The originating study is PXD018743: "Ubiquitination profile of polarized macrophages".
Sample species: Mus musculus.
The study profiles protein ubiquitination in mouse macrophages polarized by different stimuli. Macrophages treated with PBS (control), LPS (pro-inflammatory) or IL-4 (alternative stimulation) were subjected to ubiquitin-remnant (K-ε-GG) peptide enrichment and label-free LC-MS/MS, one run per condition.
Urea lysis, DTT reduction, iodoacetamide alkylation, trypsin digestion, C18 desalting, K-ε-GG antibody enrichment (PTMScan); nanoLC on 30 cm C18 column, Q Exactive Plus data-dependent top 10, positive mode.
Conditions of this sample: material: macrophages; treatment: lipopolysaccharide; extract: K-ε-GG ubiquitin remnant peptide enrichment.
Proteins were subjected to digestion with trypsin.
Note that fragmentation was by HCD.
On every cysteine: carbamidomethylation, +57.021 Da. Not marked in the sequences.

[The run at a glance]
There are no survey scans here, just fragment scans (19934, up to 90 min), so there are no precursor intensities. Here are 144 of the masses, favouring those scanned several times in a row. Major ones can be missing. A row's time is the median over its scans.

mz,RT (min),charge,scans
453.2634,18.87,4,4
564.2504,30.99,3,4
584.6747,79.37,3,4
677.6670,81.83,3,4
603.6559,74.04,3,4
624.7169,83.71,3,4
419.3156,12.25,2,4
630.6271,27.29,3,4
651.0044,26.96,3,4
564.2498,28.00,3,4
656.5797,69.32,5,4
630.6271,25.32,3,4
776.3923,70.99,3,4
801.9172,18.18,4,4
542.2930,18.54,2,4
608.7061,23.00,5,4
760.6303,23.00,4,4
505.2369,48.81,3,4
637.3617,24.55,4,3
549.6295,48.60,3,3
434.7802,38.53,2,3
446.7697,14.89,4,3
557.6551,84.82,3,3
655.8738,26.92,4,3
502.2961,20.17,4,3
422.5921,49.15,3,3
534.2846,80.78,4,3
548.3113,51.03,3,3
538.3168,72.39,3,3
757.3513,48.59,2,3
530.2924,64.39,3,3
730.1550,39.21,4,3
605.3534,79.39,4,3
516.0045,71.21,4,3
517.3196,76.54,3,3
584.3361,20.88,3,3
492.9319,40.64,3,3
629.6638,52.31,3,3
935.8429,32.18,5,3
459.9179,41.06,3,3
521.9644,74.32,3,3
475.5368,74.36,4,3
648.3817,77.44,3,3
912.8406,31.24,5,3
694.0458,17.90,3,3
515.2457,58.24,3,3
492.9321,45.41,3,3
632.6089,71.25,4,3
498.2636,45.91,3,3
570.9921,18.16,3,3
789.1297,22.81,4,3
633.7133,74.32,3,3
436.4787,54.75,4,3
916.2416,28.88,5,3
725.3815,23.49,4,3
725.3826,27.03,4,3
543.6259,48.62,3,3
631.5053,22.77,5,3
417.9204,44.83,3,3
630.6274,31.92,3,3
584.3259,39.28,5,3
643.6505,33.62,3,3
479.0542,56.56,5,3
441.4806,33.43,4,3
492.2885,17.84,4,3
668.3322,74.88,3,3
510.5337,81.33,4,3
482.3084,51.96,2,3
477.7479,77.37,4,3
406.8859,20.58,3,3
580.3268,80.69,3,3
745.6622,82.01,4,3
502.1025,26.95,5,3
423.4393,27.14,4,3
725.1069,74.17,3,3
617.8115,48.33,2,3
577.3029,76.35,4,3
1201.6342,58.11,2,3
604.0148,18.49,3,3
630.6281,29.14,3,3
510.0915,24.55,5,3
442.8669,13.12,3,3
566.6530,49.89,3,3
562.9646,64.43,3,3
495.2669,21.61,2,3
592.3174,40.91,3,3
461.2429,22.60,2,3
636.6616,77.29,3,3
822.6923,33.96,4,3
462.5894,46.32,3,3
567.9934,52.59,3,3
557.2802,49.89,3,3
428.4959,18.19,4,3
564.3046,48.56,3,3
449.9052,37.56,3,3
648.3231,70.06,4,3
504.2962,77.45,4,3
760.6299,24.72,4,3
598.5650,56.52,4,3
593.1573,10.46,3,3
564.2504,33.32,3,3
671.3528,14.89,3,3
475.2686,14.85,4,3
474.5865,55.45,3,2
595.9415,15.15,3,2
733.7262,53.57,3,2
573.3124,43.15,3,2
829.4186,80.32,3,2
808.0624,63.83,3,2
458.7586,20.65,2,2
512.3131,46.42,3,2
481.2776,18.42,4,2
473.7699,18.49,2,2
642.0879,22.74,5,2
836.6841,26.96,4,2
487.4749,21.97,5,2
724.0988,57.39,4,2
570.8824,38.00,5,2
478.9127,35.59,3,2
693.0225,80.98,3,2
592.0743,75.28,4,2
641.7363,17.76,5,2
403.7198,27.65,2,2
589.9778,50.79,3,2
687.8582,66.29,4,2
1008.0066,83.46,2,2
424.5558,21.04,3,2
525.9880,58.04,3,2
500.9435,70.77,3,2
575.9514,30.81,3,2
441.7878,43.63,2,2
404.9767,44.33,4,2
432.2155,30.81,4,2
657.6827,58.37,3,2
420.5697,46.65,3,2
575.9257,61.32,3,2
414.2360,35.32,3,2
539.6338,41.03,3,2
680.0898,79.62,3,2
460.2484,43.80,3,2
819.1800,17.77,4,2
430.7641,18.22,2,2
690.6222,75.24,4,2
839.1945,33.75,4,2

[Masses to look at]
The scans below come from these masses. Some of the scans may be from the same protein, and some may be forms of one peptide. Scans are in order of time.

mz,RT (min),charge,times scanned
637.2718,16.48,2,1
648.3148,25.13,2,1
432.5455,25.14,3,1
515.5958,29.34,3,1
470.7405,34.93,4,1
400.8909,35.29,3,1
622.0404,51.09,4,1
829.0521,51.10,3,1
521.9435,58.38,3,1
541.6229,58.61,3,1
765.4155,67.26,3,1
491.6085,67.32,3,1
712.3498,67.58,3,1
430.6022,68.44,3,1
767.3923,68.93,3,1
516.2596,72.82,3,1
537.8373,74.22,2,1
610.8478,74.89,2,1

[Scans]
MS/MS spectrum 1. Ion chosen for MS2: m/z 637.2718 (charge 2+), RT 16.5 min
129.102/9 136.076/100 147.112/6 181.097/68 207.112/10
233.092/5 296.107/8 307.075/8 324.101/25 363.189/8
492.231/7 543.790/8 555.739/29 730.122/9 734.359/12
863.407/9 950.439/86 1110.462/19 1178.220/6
Top candidate: YCSEK(+114.04)ESEK
How sure: 0.99
Also possible: none in contention
Peak labels: y1 at 147.112; y3 at 363.189; y4 at 492.231; y5 at 734.359; y6 at 863.407; y7 at 950.439; y8 at 1110.462; y8^2 at 555.739; b2 at 324.101; y1-H2O at 129.102; a2 at 296.107; Y immonium at 136.076

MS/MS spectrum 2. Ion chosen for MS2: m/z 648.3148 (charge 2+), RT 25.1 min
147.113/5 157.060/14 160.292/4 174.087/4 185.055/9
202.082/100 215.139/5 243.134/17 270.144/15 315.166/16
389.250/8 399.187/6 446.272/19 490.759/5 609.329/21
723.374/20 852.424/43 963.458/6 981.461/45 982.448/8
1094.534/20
Top candidate: SNLEENYGK(+114.04)K
How sure: 0.98
Also possible: none in contention
Peak labels: y1 at 147.113; y2 at 389.250; y3 at 446.272; y4 at 609.329; y5 at 723.374; y6 at 852.424; y7 at 981.461; b2 at 202.082; b3 at 315.166; y7-H2O at 963.458; b2-NH3 at 185.055; a2 at 174.087; internal LE-CO at 215.139; internal LE at 243.134

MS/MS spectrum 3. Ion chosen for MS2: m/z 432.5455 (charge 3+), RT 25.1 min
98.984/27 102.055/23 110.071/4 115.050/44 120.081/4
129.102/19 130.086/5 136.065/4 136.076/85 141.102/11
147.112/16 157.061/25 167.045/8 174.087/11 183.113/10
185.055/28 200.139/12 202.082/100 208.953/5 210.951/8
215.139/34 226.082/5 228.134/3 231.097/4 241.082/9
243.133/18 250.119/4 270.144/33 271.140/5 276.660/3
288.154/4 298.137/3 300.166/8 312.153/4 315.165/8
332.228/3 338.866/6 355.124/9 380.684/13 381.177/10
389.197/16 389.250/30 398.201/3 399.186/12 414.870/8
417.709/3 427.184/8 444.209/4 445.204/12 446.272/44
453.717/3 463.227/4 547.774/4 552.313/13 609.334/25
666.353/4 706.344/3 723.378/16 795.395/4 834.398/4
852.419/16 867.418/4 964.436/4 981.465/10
The same neutral mass as scan 2, in a different charge state and at about the same time. Shared peaks include that scan's b3, y1, y2, y3, y4, y5, y6 and y7.
Top candidate: SNLEENYGK(+114.04)K
How sure: 0.99
Also possible: none in contention
Peak labels: y1 at 147.112; y2 at 389.250; y3 at 446.272; y4 at 609.334; y5 at 723.378; y6 at 852.419; y7 at 981.465; y8^2 at 547.774; b2 at 202.082; b3 at 315.165; b4 at 444.209; y1-H2O at 129.102; y1-NH3 at 130.086; y5-NH3 at 706.344; y6-H2O^2 at 417.709; y7-NH3 at 964.436; b2-NH3 at 185.055; b3-NH3 at 298.137; b4-NH3 at 427.184; a2 at 174.087; internal NL-CO at 200.139; internal LE-CO at 215.139; internal NL at 228.134; internal LE at 243.133; internal GK(+114.04) at 300.166; internal YGK(+114.04) at 463.227; E immonium at 102.055; Y immonium at 136.076

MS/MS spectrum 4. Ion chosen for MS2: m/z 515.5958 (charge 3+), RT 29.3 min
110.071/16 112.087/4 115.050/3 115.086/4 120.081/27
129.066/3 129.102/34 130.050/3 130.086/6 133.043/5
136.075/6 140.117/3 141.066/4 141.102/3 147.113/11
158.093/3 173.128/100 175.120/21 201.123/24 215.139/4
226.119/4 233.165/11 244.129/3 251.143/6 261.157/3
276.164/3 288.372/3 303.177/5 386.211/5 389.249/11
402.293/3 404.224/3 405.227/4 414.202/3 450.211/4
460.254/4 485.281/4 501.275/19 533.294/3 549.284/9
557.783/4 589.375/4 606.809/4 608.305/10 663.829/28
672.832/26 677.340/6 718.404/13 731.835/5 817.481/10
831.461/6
Top candidate: SLETCHVESIK(+114.04)K
How sure: 0.95
Also possible: none in contention
Peak labels: y1 at 147.113; y2 at 389.249; y4 at 589.375; y5 at 718.404; y6 at 817.481; y8^2 at 557.783; y9^2 at 608.305; y10^2 at 672.832; b2 at 201.123; y1-H2O at 129.102; y1-NH3 at 130.086; y8-NH3^2 at 549.284; y10-H2O^2 at 663.829; a2 at 173.128; H immonium at 110.071; C(cam) immonium at 133.043

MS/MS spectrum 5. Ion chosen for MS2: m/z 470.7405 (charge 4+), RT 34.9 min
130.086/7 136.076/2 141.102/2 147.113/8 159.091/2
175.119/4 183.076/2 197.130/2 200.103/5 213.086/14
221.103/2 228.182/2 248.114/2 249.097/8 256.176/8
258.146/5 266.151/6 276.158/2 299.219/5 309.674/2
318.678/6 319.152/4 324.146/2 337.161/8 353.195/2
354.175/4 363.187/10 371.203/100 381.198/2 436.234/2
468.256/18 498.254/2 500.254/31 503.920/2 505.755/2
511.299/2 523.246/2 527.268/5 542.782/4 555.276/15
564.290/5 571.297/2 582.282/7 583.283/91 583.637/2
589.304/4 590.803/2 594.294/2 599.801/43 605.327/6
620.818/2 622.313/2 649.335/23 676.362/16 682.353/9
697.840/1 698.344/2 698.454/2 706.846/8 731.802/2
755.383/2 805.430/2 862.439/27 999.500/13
Top candidate: RVDPDVAQHWAK(+114.04)SEK
How sure: 0.99
Also possible: none in contention
Peak labels: y1 at 147.113; y2 at 276.158; y3 at 363.187; y4 at 605.327; y5 at 676.362; y6 at 862.439; y7 at 999.500; y7^2 at 500.254; y8^2 at 564.290; y9^2 at 599.801; y10^2 at 649.335; y11^2 at 706.846; y12^2 at 755.383; y12^3 at 503.920; b2 at 256.176; b3 at 371.203; b4 at 468.256; b5 at 583.283; b6 at 682.353; y1-NH3 at 130.086; y2-H2O at 258.146; y8-H2O^2 at 555.276; y9-H2O^2 at 590.803; y11-H2O^2 at 697.840; y11-NH3^2 at 698.344; b3-H2O at 353.195; b3-NH3 at 354.175; a2 at 228.182; internal AQ at 200.103; internal DP at 213.086; internal HW at 324.146; internal AQH at 337.161; W immonium at 159.091

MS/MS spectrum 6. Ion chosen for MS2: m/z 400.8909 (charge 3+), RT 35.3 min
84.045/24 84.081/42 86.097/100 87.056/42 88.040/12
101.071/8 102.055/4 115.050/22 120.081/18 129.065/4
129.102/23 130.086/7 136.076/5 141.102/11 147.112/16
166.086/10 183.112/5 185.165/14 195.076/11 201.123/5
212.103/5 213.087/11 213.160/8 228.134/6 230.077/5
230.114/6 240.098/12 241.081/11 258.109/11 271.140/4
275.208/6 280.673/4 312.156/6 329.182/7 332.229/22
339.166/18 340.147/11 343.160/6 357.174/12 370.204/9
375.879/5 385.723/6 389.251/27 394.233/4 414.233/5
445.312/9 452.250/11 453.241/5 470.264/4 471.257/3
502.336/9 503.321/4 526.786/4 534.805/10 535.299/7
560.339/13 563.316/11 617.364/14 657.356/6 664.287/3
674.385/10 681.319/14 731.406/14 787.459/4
Top candidate: QEVLNDLK(+114.04)K
How sure: 0.99
Also possible: none in contention
Peak labels: y1 at 147.112; y2 at 389.251; y3 at 502.336; y4 at 617.364; y5 at 731.406; b2 at 258.109; b3 at 357.174; b4 at 470.264; y1-H2O at 129.102; y1-NH3 at 130.086; y6-NH3^2 at 414.233; b2-H2O at 240.098; b2-NH3 at 241.081; b3-H2O at 339.166; b3-NH3 at 340.147; b4-H2O at 452.250; b4-NH3 at 453.241; b6-H2O at 681.319; a1 at 101.071; a2 at 230.114; a3 at 329.182; internal VL-CO at 185.165; internal VL at 213.160; internal LN at 228.134; internal ND at 230.077; internal LND at 343.160; internal DLK(+114.04) at 471.257; E-H2O immonium at 84.045; K-NH3 immonium at 84.081; L/I immonium at 86.097; N immonium at 87.056; D immonium at 88.040; E immonium at 102.055

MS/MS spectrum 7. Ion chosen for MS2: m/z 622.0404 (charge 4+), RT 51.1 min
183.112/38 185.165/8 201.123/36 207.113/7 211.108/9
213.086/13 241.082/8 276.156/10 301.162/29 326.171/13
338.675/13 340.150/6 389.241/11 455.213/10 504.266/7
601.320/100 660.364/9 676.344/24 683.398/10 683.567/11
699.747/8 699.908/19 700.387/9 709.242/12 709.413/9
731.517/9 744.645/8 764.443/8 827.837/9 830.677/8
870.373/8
Top candidate: EVEEDCSSK(+114.04)HIDEIVPDIEK
How sure: 0.90
Also possible: none in contention
Peak labels: y2 at 276.156; y3 at 389.241; y4 at 504.266; y5 at 601.320; y5^2 at 301.162; y6 at 700.387; b2-H2O at 211.108; b3-H2O at 340.150; b13-H2O^2 at 827.837; a2 at 201.123; internal PD at 213.086; internal PDI at 326.171; internal PDIE at 455.213

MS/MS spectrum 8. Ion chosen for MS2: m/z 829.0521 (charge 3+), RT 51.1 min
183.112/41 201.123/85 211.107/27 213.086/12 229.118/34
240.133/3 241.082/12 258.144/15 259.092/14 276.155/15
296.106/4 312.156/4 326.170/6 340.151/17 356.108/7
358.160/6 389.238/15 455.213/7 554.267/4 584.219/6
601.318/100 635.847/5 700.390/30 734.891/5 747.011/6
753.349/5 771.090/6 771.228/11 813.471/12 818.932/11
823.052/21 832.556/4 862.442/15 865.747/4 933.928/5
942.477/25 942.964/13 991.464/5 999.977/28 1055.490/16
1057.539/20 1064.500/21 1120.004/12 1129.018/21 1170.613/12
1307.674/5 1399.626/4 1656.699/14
The same neutral mass as scan 7, in a different charge state and at about the same time. Shared peaks include scan 7's y2, y3, y5 and y6.
Top candidate: EVEEDCSSK(+114.04)HIDEIVPDIEK
How sure: 0.99
Also possible: none in contention
Peak labels: y2 at 276.155; y3 at 389.238; y5 at 601.318; y6 at 700.390; y7 at 813.471; y9 at 1057.539; y10 at 1170.613; y11 at 1307.674; y13^2 at 818.932; y14^2 at 862.442; y15^2 at 942.477; y16^2 at 999.977; y17^2 at 1064.500; y18^2 at 1129.018; b2 at 229.118; b3 at 358.160; y2-H2O at 258.144; y16-NH3^2 at 991.464; y17-H2O^2 at 1055.490; y18-H2O^2 at 1120.004; b2-H2O at 211.107; b3-H2O at 340.151; b5-H2O at 584.219; b15-H2O^2 at 933.928; a2 at 201.123; parent-H2O^3 at 823.052; internal PD at 213.086; internal EE-H2O at 241.082; internal EE at 259.092; internal VPD at 312.156; internal PDI at 326.170; internal PDIE at 455.213; internal SSK(+114.04)H at 554.267

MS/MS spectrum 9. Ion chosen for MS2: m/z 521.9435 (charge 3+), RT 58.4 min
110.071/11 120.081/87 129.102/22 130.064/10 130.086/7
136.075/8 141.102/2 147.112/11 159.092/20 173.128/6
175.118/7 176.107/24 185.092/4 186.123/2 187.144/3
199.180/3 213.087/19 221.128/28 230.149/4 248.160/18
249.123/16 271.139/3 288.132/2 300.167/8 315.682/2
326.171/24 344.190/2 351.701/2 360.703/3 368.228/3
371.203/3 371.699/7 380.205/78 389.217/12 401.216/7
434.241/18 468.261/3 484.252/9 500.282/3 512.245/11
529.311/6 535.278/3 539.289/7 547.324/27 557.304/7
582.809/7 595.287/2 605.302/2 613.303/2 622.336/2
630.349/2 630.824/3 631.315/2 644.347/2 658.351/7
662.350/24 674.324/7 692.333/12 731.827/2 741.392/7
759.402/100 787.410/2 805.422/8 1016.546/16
Top candidate: FTGK(+114.04)GSLPDLWTK
How sure: 0.70
Also possible: FTGK(+114.04)GSIPDLWTK [0.30]
I/L variants: identical fragment masses.
Peak labels under the best match: y1 at 147.112; y2 at 248.160; y3 at 434.241; y4 at 547.324; y5 at 662.350; y6 at 759.402; y6^2 at 380.205; y9 at 1016.546; y11^2 at 658.351; b2 at 249.123; b5 at 605.302; b6 at 692.333; b7 at 805.422; y1-H2O at 129.102; y1-NH3 at 130.086; y2-H2O at 230.149; y4-H2O at 529.311; y6-H2O at 741.392; y6-H2O^2 at 371.203; b3-H2O at 288.132; b6-H2O at 674.324; b7-H2O at 787.410; a2 at 221.128; internal PD-CO at 185.092; internal PD at 213.087; internal GK(+114.04) at 300.167; internal LPD at 326.171; internal TGK(+114.04) at 401.216; internal K(+114.04)GSL at 500.282; F immonium at 120.081; W immonium at 159.092

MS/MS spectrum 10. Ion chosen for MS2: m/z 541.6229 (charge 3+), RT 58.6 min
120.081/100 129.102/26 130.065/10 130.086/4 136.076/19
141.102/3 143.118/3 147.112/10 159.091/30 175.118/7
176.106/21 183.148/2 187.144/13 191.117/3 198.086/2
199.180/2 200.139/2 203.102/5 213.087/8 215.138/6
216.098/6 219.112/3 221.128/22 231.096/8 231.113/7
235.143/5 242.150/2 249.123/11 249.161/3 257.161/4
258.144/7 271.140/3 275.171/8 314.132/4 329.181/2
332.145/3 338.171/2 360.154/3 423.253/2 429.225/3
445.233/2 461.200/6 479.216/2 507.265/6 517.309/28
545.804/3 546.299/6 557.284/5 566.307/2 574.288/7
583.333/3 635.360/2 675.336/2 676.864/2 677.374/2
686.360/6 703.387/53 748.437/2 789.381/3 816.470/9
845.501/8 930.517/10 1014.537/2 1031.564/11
Top candidate: FTETLTNIWK(+114.04)QK
How sure: 0.99
Also possible: none in contention
Peak labels: y1 at 147.112; y2 at 275.171; y3 at 517.309; y4 at 703.387; y5 at 816.470; y6 at 930.517; y7 at 1031.564; b2 at 249.123; b4 at 479.216; y1-H2O at 129.102; y1-NH3 at 130.086; y2-H2O at 257.161; y2-NH3 at 258.144; y4-NH3 at 686.360; y7-NH3 at 1014.537; b2-H2O at 231.113; b3-H2O at 360.154; b4-H2O at 461.200; b5-H2O at 574.288; b6-H2O at 675.336; b7-H2O at 789.381; a2 at 221.128; internal TL-CO at 187.144; internal TN-H2O at 198.086; internal TE-CO at 203.102; internal TE-H2O at 213.087; internal TL at 215.138; internal TN at 216.098; internal TE at 231.096; internal TET-H2O at 314.132; internal LTN at 329.181; internal TET at 332.145; internal WK(+114.04) at 429.225; internal WK(+114.04)Q at 557.284; F immonium at 120.081; W immonium at 159.091

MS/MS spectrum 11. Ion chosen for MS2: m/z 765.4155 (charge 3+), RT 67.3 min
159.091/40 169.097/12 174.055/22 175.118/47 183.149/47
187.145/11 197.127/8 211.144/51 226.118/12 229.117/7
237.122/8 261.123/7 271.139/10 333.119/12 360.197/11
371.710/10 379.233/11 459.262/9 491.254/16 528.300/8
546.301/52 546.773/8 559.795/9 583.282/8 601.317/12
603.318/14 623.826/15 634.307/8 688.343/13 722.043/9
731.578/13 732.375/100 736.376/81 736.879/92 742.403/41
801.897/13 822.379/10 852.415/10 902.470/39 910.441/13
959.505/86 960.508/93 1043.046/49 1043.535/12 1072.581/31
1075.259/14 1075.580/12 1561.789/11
Top candidate: IPPAIK(+114.04)SANSELGGIWSVGQR
How sure: 0.99
Also possible: none in contention
Peak labels: y1 at 175.118; y3 at 360.197; y4 at 459.262; y5 at 546.301; y6 at 732.375; y8 at 902.470; y9 at 959.505; y10 at 1072.581; y11^2 at 601.317; b2 at 211.144; b4 at 379.233; b10-H2O at 1075.580; b11-NH3^2 at 603.318; a2 at 183.149; internal PA at 169.097; W immonium at 159.091; y9 M+1 at 960.508

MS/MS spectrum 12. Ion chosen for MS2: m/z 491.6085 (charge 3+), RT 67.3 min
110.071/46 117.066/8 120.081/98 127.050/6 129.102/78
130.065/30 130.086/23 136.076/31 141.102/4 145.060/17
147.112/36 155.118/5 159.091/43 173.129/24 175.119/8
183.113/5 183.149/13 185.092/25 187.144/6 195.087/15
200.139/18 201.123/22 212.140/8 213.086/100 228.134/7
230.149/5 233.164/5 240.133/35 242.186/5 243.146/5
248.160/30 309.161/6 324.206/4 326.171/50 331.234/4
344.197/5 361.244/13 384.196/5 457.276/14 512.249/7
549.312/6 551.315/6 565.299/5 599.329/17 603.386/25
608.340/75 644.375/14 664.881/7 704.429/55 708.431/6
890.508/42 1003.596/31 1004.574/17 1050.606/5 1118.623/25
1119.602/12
Top candidate: GSLPDLWTK(+114.04)ITK
How sure: 0.70
Also possible: GSIPDLWTK(+114.04)ITK [0.30]
I/L variants: identical fragment masses.
Peak labels under the best match: y1 at 147.112; y2 at 248.160; y3 at 361.244; y4 at 603.386; y5 at 704.429; y6 at 890.508; y7 at 1003.596; y8 at 1118.623; y9^2 at 608.340; y10^2 at 664.881; b2 at 145.060; y1-H2O at 129.102; y1-NH3 at 130.086; y9-H2O^2 at 599.329; b2-H2O at 127.050; b3-H2O at 240.133; b6-H2O at 565.299; a2 at 117.066; a3 at 230.149; internal SL-CO at 173.129; internal SL-H2O at 183.113; internal PD-CO at 185.092; internal SL at 201.123; internal PD at 213.086; internal LPD at 326.171; internal TK(+114.04)I at 457.276; internal PDLW at 512.249; W immonium at 159.091

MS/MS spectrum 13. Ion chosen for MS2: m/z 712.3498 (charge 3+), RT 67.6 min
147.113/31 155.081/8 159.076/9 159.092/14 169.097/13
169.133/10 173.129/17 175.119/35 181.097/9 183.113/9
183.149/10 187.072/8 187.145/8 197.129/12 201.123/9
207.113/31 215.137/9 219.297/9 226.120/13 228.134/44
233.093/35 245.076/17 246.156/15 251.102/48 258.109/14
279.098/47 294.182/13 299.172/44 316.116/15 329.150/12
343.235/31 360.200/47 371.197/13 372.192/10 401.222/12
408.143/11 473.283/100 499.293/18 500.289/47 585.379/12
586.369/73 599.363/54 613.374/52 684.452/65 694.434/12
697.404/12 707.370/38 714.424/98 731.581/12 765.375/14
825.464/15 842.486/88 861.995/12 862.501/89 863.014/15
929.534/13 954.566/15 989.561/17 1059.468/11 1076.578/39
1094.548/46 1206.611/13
Top candidate: AADDSK(+114.04)EVESFQQLLNAR
How sure: 0.99
Also possible: none in contention
Peak labels: y1 at 175.119; y2 at 246.156; y3 at 360.200; y4 at 473.283; y5 at 586.369; y6 at 714.424; y7 at 842.486; y8 at 989.561; y9 at 1076.578; b3 at 258.109; b9 at 1059.468; y6-NH3 at 697.404; y7-NH3 at 825.464; internal LNA at 299.172

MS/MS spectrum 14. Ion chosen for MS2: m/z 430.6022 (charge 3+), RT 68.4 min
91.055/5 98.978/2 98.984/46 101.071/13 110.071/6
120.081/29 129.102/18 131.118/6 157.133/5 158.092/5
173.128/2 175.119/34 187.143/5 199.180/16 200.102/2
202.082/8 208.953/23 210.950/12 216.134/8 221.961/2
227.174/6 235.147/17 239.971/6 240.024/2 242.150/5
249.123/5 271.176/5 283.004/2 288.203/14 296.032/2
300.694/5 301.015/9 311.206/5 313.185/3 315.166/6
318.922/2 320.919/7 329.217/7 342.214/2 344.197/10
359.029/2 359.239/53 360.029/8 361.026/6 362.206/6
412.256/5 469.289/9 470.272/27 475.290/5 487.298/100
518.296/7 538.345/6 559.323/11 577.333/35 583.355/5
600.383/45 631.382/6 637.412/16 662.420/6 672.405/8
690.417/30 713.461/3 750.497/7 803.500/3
Top candidate: SKITFLLQAIR
How sure: 0.99
Also possible: none in contention
Peak labels: y1 at 175.119; y2 at 288.203; y3 at 359.239; y4 at 487.298; y5 at 600.383; y5^2 at 300.694; y6 at 713.461; b2 at 216.134; b3 at 329.217; b5 at 577.333; b6 at 690.417; b7 at 803.500; y1-NH3 at 158.092; y2-NH3 at 271.176; y3-NH3 at 342.214; y4-H2O at 469.289; y4-NH3 at 470.272; y5-NH3 at 583.355; b3-H2O at 311.206; b4-H2O at 412.256; b5-H2O at 559.323; b6-H2O at 672.405; a6 at 662.420; internal LL-CO at 199.180; internal QA at 200.102; internal LL at 227.174; internal LQ at 242.150; internal TF at 249.123; internal LQA at 313.185; internal ITF-H2O at 344.197; internal ITF at 362.206; internal ITFL at 475.290; Q immonium at 101.071; F immonium at 120.081

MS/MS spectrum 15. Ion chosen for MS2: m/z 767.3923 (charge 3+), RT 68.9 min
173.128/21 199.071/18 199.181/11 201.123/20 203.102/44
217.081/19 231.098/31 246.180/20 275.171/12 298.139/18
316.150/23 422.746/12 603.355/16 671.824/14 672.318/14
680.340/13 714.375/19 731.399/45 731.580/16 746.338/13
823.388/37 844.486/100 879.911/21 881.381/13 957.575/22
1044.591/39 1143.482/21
Top candidate: EDIKDYYTDLSILQK(+114.04)DVK
How sure: 0.90
Also possible: none in contention
Peak labels: y2 at 246.180; y4 at 603.355; y5 at 731.399; y6 at 844.486; y6^2 at 422.746; y7 at 957.575; y8 at 1044.591; b9 at 1143.482; y5-NH3 at 714.375; b6-H2O at 746.338; a2 at 217.081; internal LS-CO at 173.128; internal LS at 201.123; internal DLS-H2O at 298.139; internal DLS at 316.150

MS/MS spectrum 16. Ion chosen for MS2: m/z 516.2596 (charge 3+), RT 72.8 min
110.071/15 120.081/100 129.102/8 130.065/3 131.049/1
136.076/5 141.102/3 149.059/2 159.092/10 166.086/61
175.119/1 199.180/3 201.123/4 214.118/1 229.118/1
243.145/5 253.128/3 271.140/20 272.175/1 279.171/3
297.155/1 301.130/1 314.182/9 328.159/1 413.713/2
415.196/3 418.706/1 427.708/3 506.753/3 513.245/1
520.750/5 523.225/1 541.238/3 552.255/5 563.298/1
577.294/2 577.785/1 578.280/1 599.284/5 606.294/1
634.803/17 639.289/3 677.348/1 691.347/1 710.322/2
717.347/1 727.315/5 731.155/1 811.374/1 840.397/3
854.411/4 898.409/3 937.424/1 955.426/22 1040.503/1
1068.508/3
Top candidate: AK(+114.04)GSTASHWLDLF
How sure: 0.99
Also possible: none in contention
Peak labels: y1 at 166.086; y2 at 279.171; b2 at 314.182; b7 at 717.347; b8 at 854.411; b8^2 at 427.708; b9^2 at 520.750; b10^2 at 577.294; b11^2 at 634.803; b12^2 at 691.347; b2-NH3 at 297.155; b5-H2O^2 at 271.140; b8-H2O^2 at 418.706; internal LD-CO at 201.123; internal LD at 229.118; internal WLD at 415.196; internal HWLD at 552.255; H immonium at 110.071; F immonium at 120.081; W immonium at 159.092

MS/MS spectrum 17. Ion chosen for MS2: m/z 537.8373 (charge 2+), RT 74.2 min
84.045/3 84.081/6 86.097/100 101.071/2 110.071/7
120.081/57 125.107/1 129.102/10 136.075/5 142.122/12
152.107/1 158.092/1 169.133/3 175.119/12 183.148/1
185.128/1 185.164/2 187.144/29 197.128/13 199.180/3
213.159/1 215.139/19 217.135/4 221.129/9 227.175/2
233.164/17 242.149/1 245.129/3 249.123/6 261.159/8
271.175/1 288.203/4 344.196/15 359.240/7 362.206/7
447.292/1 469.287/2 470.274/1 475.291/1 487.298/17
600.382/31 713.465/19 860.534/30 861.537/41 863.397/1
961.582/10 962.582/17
Compared with scan 14, the neutral mass is about 215.12 Da lighter. Shared peaks include that scan's y1, y2, y3, y4, y5 and y6. Moved by the same mass: that scan's b5 to 362.206 (b3 here), b6 to 475.291 (b4 here).
Top candidate: ITFLLQAIR
How sure: 0.99
Also possible: none in contention
Peak labels: y1 at 175.119; y2 at 288.203; y3 at 359.240; y4 at 487.298; y5 at 600.382; y6 at 713.465; y7 at 860.534; y8 at 961.582; b2 at 215.139; b3 at 362.206; b4 at 475.291; y1-NH3 at 158.092; y2-NH3 at 271.175; y4-H2O at 469.287; y4-NH3 at 470.274; b2-H2O at 197.128; b3-H2O at 344.196; a2 at 187.144; a4 at 447.292; internal AI at 185.128; internal LL-CO at 199.180; internal TF-CO at 221.129; internal LL at 227.175; internal FL-CO at 233.164; internal LQ at 242.149; internal TF at 249.123; internal FL at 261.159; Q-NH3 immonium at 84.045; L/I immonium at 86.097; Q immonium at 101.071; F immonium at 120.081

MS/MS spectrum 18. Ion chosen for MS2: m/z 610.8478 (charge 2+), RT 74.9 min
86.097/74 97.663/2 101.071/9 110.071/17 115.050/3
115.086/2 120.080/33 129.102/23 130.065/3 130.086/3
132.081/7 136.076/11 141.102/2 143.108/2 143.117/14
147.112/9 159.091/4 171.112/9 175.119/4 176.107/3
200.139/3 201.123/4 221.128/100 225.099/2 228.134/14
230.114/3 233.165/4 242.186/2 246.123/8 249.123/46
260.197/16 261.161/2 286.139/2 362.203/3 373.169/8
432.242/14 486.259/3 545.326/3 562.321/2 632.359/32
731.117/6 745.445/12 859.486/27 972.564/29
Top candidate: TFLNISLGDIK
How sure: 0.99
Also possible: none in contention
Peak labels: y1 at 147.112; y2 at 260.197; y4 at 432.242; y5 at 545.326; y6 at 632.359; y7 at 745.445; y8 at 859.486; y9 at 972.564; b2 at 249.123; b3 at 362.203; y1-H2O at 129.102; y1-NH3 at 130.086; y2-H2O at 242.186; a2 at 221.128; internal LG-CO at 143.117; internal LG at 171.112; internal LN-CO at 200.139; internal IS at 201.123; internal LN at 228.134; internal FL-CO at 233.165; internal FL at 261.161; internal LGD at 286.139; internal SLGD at 373.169; L/I immonium at 86.097; F immonium at 120.080

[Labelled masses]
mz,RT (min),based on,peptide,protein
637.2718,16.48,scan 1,YCSEK(+114.04)ESEK,Gvin1
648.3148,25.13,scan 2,SNLEENYGK(+114.04)K,Gvin1
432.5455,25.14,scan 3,SNLEENYGK(+114.04)K,Gvin1
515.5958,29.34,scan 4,SLETCHVESIK(+114.04)K,Gvin1
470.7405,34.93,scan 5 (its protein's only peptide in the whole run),RVDPDVAQHWAK(+114.04)SEK,Nkiras2 (rests on one peptide)
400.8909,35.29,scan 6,QEVLNDLK(+114.04)K,Gvin1
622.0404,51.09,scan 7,EVEEDCSSK(+114.04)HIDEIVPDIEK,Gvin1
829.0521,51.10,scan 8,EVEEDCSSK(+114.04)HIDEIVPDIEK,Gvin1
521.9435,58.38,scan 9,FTGK(+114.04)GSLPDLWTK (I or L uncertain),Gvin1
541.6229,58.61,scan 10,FTETLTNIWK(+114.04)QK,Gvin1
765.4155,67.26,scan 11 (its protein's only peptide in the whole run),IPPAIK(+114.04)SANSELGGIWSVGQR,Cops8 (rests on one peptide)
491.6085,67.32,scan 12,GSLPDLWTK(+114.04)ITK (I or L uncertain),Gvin1
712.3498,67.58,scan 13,AADDSK(+114.04)EVESFQQLLNAR,Vps52
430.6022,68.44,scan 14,SKITFLLQAIR,Ipo5
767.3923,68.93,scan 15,EDIKDYYTDLSILQK(+114.04)DVK,Apaf1
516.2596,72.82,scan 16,AK(+114.04)GSTASHWLDLF,Gvin1
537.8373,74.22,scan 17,ITFLLQAIR,Ipo5
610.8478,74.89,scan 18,TFLNISLGDIK,Gvin1

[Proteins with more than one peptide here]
- Scans 1, 2, 3, 4, 6, 7, 8, 9, 10, 12, 16 and 18: 10 peptides of Interferon-induced very large GTPase 1 (Gvin1, Q80SU7). These scans cover residues 1968-1979, 1988-1999, 2171-2179, 2182-2192, 2208-2220, 2263-2282 and 2393-2427 of its 2427 residues.
- Scans 14 and 17: 2 peptides of Importin-5 (Ipo5, Q8BKC5). These scans cover residues 40-50 of its 1097 residues.